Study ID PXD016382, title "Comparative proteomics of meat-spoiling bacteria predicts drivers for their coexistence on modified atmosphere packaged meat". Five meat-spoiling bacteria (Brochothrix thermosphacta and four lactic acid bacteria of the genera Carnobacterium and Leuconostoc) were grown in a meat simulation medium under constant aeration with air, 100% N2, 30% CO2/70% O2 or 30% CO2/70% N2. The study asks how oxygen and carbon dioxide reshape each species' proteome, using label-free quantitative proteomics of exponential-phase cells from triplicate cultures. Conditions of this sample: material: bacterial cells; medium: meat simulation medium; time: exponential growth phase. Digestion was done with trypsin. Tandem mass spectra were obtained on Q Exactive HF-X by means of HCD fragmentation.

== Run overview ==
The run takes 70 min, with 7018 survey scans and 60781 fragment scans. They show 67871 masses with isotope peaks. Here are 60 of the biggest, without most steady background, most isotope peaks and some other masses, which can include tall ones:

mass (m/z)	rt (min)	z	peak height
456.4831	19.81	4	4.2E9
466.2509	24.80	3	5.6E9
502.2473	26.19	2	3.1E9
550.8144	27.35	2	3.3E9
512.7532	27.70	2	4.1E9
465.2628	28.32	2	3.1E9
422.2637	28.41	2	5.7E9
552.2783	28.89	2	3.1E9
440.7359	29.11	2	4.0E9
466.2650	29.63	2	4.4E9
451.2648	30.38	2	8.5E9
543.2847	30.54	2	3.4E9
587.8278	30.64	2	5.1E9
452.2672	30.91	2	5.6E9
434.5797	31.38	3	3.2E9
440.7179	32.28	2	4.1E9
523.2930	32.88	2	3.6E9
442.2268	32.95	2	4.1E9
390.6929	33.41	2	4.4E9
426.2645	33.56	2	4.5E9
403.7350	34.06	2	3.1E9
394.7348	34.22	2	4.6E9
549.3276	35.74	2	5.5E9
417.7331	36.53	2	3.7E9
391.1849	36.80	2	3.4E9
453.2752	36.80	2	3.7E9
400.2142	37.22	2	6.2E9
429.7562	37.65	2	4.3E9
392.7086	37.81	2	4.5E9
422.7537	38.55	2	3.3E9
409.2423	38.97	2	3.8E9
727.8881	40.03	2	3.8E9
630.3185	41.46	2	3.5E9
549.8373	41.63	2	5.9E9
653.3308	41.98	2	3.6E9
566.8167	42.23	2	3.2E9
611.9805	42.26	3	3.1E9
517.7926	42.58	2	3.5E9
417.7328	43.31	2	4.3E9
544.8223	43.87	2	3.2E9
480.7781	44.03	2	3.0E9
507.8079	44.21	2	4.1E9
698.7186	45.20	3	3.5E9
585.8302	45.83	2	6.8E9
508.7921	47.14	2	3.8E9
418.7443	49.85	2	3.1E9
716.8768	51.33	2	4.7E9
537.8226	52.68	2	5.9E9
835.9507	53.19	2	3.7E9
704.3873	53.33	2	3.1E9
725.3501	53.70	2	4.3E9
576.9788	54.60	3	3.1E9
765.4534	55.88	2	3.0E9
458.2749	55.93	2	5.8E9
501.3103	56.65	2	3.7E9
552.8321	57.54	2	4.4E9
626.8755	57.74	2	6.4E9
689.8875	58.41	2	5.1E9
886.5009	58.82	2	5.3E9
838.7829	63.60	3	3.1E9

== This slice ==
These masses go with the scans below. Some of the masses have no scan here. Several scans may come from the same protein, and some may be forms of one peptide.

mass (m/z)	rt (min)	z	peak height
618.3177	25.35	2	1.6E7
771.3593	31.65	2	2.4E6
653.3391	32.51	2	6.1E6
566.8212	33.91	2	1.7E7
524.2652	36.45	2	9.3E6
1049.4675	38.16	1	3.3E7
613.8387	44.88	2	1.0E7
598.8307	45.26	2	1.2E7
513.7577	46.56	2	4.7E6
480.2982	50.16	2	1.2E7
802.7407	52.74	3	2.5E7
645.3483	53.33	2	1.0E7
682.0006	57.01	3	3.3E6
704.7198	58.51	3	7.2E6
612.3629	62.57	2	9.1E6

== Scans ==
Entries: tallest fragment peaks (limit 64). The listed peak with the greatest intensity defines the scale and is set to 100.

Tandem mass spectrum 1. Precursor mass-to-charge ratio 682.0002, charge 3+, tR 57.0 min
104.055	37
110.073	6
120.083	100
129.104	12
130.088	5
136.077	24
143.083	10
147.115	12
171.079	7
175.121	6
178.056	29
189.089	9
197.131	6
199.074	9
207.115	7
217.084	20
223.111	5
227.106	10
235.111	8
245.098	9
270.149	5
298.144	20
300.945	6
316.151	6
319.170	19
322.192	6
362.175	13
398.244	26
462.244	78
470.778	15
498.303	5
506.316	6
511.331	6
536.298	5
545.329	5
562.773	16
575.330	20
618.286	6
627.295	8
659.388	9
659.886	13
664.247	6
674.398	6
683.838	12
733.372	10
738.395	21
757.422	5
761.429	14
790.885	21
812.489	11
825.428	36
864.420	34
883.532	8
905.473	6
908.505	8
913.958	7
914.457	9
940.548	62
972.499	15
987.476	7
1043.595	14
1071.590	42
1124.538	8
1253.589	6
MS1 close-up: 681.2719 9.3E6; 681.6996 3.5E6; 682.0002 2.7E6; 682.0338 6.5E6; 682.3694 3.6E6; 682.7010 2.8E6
Plausible peptides: unknown

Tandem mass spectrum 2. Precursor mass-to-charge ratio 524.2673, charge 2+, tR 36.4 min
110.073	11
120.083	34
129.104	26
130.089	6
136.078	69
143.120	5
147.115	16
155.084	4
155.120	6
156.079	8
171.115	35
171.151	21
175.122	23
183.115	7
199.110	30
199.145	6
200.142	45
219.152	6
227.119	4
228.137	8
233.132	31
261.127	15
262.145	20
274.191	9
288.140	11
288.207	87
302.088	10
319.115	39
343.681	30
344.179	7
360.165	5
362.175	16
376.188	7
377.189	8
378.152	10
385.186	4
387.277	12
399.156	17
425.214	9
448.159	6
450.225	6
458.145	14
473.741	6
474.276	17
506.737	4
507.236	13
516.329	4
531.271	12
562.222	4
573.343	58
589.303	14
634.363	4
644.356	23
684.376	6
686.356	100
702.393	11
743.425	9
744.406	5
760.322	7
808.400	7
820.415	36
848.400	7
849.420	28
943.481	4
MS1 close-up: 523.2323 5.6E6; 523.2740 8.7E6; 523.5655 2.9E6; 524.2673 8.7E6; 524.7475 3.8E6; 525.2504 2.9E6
Plausible peptides:
#1 TPYPDADIR, probability 99%
From: Xylulose kinase (xylB, A0ABS7V0W3)
Assignments:
  175.122 y1+
  288.207 y2+
  474.276 y4+
  589.303 y5+
  686.356 y6+
  343.681 y6++
  849.420 y7+
  425.214 y7++
  473.741 y8++
  199.110 b2+
  362.175 b3+
  760.322 b7+
  171.115 a2+
  233.132 internal-PY-CO
  261.127 internal-PY
  399.156 internal-PDAD
  136.078 imm. Y

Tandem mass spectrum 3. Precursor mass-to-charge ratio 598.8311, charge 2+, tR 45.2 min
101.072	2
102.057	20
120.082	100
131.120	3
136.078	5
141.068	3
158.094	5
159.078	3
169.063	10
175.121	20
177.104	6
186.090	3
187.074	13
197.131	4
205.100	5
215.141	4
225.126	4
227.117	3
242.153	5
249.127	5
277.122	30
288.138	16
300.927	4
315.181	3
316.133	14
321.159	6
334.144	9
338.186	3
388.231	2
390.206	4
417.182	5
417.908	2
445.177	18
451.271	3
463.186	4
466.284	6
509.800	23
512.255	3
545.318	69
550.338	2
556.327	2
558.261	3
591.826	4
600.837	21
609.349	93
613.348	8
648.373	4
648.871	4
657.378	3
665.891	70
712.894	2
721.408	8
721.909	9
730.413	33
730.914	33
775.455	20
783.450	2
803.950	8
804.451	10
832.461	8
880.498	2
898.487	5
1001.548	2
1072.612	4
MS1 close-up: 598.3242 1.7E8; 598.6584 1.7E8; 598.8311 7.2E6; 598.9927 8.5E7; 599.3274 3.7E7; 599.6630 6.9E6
Plausible peptides:
#1 NALDGLPINNR, probability 90%
From: N-acetylmuramoyl-L-alanine amidase (KII88_07895, A0AB35G1H4)
Assignments:
  175.121 y1+
  613.348 y5+
  783.450 y7+
  898.487 y8+
  186.090 b2+
  169.063 b2-NH3+
  158.094 a2+
Likely interfering peptide: EGFELQASRPQVIYR (3+), giving b2+ 187.074, b3+ 334.144, y2+ 338.186, y3+ 451.271, b4+ 463.186, y4+ 550.338, y6+ 775.455

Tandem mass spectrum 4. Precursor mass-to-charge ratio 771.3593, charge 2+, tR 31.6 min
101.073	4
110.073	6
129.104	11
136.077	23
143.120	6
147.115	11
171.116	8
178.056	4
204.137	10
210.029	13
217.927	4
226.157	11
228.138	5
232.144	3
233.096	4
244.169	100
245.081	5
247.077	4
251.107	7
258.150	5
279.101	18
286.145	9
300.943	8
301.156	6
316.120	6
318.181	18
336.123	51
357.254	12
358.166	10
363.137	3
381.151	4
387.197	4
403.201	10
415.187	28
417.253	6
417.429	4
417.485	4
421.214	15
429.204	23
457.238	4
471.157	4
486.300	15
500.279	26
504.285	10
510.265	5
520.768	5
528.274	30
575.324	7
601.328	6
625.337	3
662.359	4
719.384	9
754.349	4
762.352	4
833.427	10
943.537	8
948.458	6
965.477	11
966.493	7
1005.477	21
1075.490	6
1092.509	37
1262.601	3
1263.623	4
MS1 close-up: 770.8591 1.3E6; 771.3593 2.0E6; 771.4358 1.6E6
Plausible peptides:
#1 YDGLSGDNGSASVNGK at M+1, probability 99%
From: N-acetylmuramoyl-L-alanine amidase (KII88_07895, A0AB35G1H4)
Assignments:
  147.115 y1+
  204.137 y2+
  318.181 y3+
  417.253 y4+
  504.285 y5+
  575.324 y6+
  662.359 y7+
  719.384 y8+
  833.427 y9+
  948.458 y10+
  1005.477 y11+
  1092.509 y12+
  279.101 b2+
  336.123 b3+
  129.104 y1-H2O+
  301.156 y3-NH3+
  1075.490 y12-NH3+
  251.107 a2+
  762.352 precursor-NH3++
  258.150 internal-GLS
  286.145 internal-DGL
  136.077 imm. Y

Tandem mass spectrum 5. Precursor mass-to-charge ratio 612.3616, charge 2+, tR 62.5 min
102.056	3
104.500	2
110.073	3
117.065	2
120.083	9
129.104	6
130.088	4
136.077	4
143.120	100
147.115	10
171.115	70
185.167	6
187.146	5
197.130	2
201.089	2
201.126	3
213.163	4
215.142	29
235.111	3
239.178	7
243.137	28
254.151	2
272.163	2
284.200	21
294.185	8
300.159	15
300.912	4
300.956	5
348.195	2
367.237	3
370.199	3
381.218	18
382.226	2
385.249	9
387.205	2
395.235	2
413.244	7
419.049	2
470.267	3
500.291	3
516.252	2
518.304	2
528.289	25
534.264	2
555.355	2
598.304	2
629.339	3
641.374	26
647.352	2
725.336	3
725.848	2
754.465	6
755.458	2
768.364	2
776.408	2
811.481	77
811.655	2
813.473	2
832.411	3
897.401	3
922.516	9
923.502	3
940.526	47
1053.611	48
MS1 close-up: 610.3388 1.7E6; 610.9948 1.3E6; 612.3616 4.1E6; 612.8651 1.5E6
Plausible peptides:
#1 AVLEGIIFSFK, probability 99%
From: Xylulose kinase (xylB, A0ABS7V0W3)
Assignments:
  147.115 y1+
  294.185 y2+
  381.218 y3+
  528.289 y4+
  641.374 y5+
  754.465 y6+
  811.481 y7+
  940.526 y8+
  1053.611 y9+
  171.115 b2+
  284.200 b3+
  413.244 b4+
  470.267 b5+
  129.104 y1-H2O+
  130.088 y1-NH3+
  922.516 y8-H2O+
  923.502 y8-NH3+
  518.304 y9-H2O++
  395.235 b4-H2O+
  143.120 a2+
  385.249 a4+
  185.167 internal-VL-CO
  213.163 internal-VL
  215.142 internal-LE-CO
  235.111 internal-FS
  243.137 internal-LE
  300.159 internal-LEG
  348.195 internal-IFS
  102.056 imm. E
  120.083 imm. F

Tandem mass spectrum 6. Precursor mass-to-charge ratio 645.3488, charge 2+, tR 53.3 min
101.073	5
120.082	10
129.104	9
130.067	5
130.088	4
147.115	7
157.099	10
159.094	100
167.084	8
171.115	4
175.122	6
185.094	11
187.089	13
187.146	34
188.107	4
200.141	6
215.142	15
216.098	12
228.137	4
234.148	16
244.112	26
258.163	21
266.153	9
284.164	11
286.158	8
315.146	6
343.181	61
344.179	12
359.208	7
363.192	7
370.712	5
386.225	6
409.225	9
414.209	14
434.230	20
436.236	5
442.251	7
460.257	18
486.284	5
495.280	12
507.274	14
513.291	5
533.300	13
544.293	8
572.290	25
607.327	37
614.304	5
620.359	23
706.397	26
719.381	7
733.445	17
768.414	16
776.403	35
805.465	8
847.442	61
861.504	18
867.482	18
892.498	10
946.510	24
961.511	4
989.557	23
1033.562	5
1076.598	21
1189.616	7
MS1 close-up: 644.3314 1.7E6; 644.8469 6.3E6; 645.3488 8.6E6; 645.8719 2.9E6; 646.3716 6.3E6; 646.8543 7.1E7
Plausible peptides:
#1 VGWVAGWVAESK at M+1, probability 99%
From: N-acetylmuramoyl-L-alanine amidase (KII88_07895, A0AB35G1H4)
Assignments:
  147.115 y1+
  234.148 y2+
  363.192 y3+
  434.230 y4+
  533.300 y5+
  719.381 y6+
  776.403 y7+
  847.442 y8+
  946.510 y9+
  1189.616 y11+
  157.099 b2+
  343.181 b3+
  442.251 b4+
  513.291 b5+
  130.088 y1-NH3+
  495.280 b5-H2O+
  129.104 a2+
  171.115 internal-VA
  228.137 internal-VAG
  244.112 internal-GW
  258.163 internal-WV-CO
  286.158 internal-WV
  159.094 imm. W

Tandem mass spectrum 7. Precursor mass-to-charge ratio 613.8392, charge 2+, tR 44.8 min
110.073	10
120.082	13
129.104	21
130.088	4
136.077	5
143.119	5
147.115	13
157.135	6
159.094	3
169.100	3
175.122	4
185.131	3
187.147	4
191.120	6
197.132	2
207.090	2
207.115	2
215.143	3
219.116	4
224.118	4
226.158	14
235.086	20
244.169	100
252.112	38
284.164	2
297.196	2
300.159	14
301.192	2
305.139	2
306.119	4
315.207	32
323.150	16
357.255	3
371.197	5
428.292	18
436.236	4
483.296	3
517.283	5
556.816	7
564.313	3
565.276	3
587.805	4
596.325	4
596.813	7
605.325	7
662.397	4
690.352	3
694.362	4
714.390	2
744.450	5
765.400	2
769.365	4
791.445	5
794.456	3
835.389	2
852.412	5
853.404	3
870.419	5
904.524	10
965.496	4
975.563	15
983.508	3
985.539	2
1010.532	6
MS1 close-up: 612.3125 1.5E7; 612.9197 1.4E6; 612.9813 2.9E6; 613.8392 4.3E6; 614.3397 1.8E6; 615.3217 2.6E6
Plausible peptides:
#1 NHALEGFTLPK, probability 99%
From: Xylulose kinase (xylB, A0ABS7V0W3)
Assignments:
  147.115 y1+
  244.169 y2+
  357.255 y3+
  662.397 y6+
  791.445 y7+
  904.524 y8+
  975.563 y9+
  556.816 y10++
  252.112 b2+
  323.150 b3+
  436.236 b4+
  565.276 b5+
  769.365 b7+
  870.419 b8+
  983.508 b9+
  129.104 y1-H2O+
  130.088 y1-NH3+
  226.158 y2-H2O+
  235.086 b2-NH3+
  305.139 b3-H2O+
  852.412 b8-H2O+
  965.496 b9-H2O+
  224.118 a2+
  605.325 precursor-NH3++
  157.135 internal-AL-CO
  185.131 internal-AL
  187.147 internal-TL-CO
  197.132 internal-TL-H2O
  215.143 internal-TL
  300.159 internal-LEG
  371.197 internal-ALEG
  110.073 imm. H
  120.082 imm. F

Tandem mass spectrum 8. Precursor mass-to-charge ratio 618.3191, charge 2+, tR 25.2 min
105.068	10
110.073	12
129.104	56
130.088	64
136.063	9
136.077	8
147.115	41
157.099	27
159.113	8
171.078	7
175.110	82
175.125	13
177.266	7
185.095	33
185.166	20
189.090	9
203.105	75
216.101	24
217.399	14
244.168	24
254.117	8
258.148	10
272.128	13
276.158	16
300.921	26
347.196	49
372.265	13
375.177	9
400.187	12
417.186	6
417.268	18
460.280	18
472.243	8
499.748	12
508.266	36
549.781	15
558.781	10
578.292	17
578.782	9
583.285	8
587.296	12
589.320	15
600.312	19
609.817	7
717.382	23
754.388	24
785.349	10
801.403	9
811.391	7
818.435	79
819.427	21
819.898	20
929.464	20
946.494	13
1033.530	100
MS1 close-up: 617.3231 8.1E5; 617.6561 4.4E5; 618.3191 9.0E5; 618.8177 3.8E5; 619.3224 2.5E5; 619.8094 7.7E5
Plausible peptides:
#1 TTSQTQEIAEK, probability 99%
From: Xylulose kinase (xylB, A0ABS7V0W3)
Assignments:
  147.115 y1+
  276.158 y2+
  347.196 y3+
  460.280 y4+
  589.320 y5+
  717.382 y6+
  818.435 y7+
  946.494 y8+
  1033.530 y9+
  203.105 b2+
  129.104 y1-H2O+
  130.088 y1-NH3+
  258.148 y2-H2O+
  801.403 y7-NH3+
  929.464 y8-NH3+
  508.266 y9-H2O++
  558.781 y10-H2O++
  185.095 b2-H2O+
  272.128 b3-H2O+
  400.187 b4-H2O+
  175.110 a2+
  171.078 internal-TS-H2O
  189.090 internal-TS
  216.101 internal-SQ
  472.243 internal-TQEI

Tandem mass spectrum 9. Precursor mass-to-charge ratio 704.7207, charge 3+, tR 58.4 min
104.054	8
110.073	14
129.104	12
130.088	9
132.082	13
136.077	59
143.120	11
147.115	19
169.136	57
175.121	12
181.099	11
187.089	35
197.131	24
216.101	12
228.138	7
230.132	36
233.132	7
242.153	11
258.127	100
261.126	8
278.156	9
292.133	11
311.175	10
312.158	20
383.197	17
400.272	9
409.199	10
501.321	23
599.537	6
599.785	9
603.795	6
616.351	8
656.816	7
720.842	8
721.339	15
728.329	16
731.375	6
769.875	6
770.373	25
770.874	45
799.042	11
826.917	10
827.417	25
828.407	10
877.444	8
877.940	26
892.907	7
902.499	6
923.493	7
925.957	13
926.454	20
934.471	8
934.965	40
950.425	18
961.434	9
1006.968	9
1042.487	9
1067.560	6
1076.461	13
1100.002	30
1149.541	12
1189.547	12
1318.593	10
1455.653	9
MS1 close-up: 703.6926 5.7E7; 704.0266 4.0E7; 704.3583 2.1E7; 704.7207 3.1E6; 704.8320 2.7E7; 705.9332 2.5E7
Plausible peptides:
#1 YQQQIATLVTHGLTTYFK, probability 60%
From: N-acetylmuramoyl-L-alanine amidase (KII88_07895, A0AB35G1H4), if the peptide is right
Assignments:
  147.115 y1+
  1067.560 y9+
  292.133 b2+
  130.088 y1-NH3+
  902.499 y16-NH3++
  110.073 imm. H
  136.077 imm. Y

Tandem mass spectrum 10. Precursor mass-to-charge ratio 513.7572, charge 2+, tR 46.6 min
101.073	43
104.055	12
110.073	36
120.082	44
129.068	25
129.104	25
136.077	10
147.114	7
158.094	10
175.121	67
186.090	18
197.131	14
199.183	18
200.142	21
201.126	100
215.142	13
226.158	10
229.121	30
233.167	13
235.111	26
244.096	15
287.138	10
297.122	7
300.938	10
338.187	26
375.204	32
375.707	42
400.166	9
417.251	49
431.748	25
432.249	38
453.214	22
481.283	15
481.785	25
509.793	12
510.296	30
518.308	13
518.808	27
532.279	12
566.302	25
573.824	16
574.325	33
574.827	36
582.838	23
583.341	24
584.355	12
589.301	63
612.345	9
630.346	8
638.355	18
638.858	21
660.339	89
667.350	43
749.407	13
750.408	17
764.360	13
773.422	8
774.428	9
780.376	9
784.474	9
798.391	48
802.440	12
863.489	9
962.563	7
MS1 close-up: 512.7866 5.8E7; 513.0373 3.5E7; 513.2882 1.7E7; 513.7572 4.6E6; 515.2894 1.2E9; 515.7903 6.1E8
Plausible peptides:
#1 DIMTIYDR, probability 90%
From: Xylulose kinase (xylB, A0ABS7V0W3)
Assignments:
  175.121 y1+
  453.214 y3+
  566.302 y4+
  667.350 y5+
  798.391 y6+
  229.121 b2+
  158.094 y1-NH3+
  780.376 y6-H2O+
  201.126 a2+
  104.055 imm. M
  136.077 imm. Y
Likely interfering peptide: KPDLSAHLVGQQIAGDLER (4+), giving b2+ 226.158, y3+ 417.251, y4+ 532.279, y5+ 589.301, b6+ 612.345, y6+ 660.339, b7+ 749.407, y7+ 773.422

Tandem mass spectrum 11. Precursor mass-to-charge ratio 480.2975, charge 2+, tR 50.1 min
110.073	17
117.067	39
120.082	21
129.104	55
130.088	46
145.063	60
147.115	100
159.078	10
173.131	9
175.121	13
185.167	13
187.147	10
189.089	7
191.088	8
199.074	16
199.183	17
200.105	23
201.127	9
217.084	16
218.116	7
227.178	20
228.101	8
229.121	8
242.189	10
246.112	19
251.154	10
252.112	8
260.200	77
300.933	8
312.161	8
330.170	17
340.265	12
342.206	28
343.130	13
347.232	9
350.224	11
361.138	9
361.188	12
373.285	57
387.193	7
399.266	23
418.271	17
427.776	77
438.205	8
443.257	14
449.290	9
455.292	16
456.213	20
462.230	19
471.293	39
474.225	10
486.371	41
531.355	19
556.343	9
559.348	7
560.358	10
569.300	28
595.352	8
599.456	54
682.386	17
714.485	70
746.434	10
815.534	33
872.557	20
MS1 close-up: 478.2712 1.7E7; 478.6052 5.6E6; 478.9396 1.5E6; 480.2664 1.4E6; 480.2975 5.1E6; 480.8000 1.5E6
Plausible peptides:
#1 SGTDLIILK, probability 99%
From: N-acetylmuramoyl-L-alanine amidase (KII88_07895, A0AB35G1H4)
Assignments:
  147.115 y1+
  260.200 y2+
  373.285 y3+
  486.371 y4+
  599.456 y5+
  714.485 y6+
  815.534 y7+
  872.557 y8+
  145.063 b2+
  246.112 b3+
  361.138 b4+
  474.225 b5+
  129.104 y1-H2O+
  130.088 y1-NH3+
  242.189 y2-H2O+
  399.266 y7-H2O++
  427.776 y8-H2O++
  228.101 b3-H2O+
  343.130 b4-H2O+
  456.213 b5-H2O+
  569.300 b6-H2O+
  682.386 b7-H2O+
  117.067 a2+
  218.116 a3+
  471.293 precursor-H2O++
  159.078 internal-GT
  189.089 internal-TD-CO
  199.074 internal-TD-H2O
  199.183 internal-LI-CO
  201.127 internal-DL-CO
  217.084 internal-TD
  227.178 internal-LI
  229.121 internal-DL
  312.161 internal-TDL-H2O
  330.170 internal-TDL
  340.265 internal-LII
  342.206 internal-DLI
  387.193 internal-GTDL
  443.257 internal-TDLI
  455.292 internal-DLII

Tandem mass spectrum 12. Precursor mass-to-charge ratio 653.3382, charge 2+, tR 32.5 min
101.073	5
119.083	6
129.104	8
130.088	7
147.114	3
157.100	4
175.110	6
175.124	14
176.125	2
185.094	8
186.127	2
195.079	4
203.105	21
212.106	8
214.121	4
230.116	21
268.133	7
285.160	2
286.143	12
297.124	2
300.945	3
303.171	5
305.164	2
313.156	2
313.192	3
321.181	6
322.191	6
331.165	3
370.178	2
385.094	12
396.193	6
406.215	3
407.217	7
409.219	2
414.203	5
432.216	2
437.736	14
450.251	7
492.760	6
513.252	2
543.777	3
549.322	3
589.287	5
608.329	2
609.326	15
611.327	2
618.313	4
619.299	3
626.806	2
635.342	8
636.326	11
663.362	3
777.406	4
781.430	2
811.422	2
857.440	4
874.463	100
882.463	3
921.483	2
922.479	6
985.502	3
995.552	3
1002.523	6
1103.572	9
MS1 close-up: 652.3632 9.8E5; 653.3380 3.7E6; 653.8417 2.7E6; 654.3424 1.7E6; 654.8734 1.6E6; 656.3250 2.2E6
Plausible peptides:
#1 TTTQPNNVQFR, probability 99%
From: N-acetylmuramoyl-L-alanine amidase (KII88_07895, A0AB35G1H4)
Assignments:
  322.191 y2+
  450.251 y3+
  549.322 y4+
  663.362 y5+
  777.406 y6+
  874.463 y7+
  437.736 y7++
  1002.523 y8+
  1103.572 y9+
  203.105 b2+
  432.216 b4+
  305.164 y2-NH3+
  857.440 y7-NH3+
  985.502 y8-NH3+
  543.777 y9-NH3++
  185.094 b2-H2O+
  286.143 b3-H2O+
  414.203 b4-H2O+
  175.110 a2+
  186.127 internal-NV-CO
  212.106 internal-PN
  214.121 internal-NV
  230.116 internal-TQ
  313.156 internal-TTQ-H2O
  331.165 internal-TTQ
  101.073 imm. Q

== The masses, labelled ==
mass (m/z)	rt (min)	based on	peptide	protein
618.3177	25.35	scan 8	TTSQTQEIAEK	xylB
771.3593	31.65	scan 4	YDGLSGDNGSASVNGK at M+1	N-acetylmuramoyl-L-alanine amidase (A0AB35G1H4)
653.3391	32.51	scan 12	TTTQPNNVQFR	N-acetylmuramoyl-L-alanine amidase (A0AB35G1H4)
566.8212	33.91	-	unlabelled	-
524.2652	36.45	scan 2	TPYPDADIR	xylB
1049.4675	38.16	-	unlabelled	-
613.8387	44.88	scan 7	NHALEGFTLPK	xylB
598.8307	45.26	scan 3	NALDGLPINNR	N-acetylmuramoyl-L-alanine amidase (A0AB35G1H4)
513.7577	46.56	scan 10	DIMTIYDR	xylB
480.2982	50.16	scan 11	SGTDLIILK	N-acetylmuramoyl-L-alanine amidase (A0AB35G1H4)
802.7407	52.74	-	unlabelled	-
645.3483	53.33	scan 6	VGWVAGWVAESK at M+1	N-acetylmuramoyl-L-alanine amidase (A0AB35G1H4)
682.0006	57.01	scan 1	unlabelled	-
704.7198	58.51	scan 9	YQQQIATLVTHGLTTYFK (uncertain)	N-acetylmuramoyl-L-alanine amidase (A0AB35G1H4), if the peptide is right
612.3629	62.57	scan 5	AVLEGIIFSFK	xylB

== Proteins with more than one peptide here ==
- Scans 2, 5, 7, 8 and 10: 5 peptides of Xylulose kinase (xylB, A0ABS7V0W3). These scans cover residues 106-116, 127-137, 346-354 and 372-390 of its 503 residues.
- Scans 3, 4, 6, 11 and 12: 5 peptides of N-acetylmuramoyl-L-alanine amidase (KII88_07895, A0AB35G1H4). These scans cover residues 36-46, 61-69, 85-96, 123-138 and 228-238 of its 300 residues. Scan 9 may belong here too.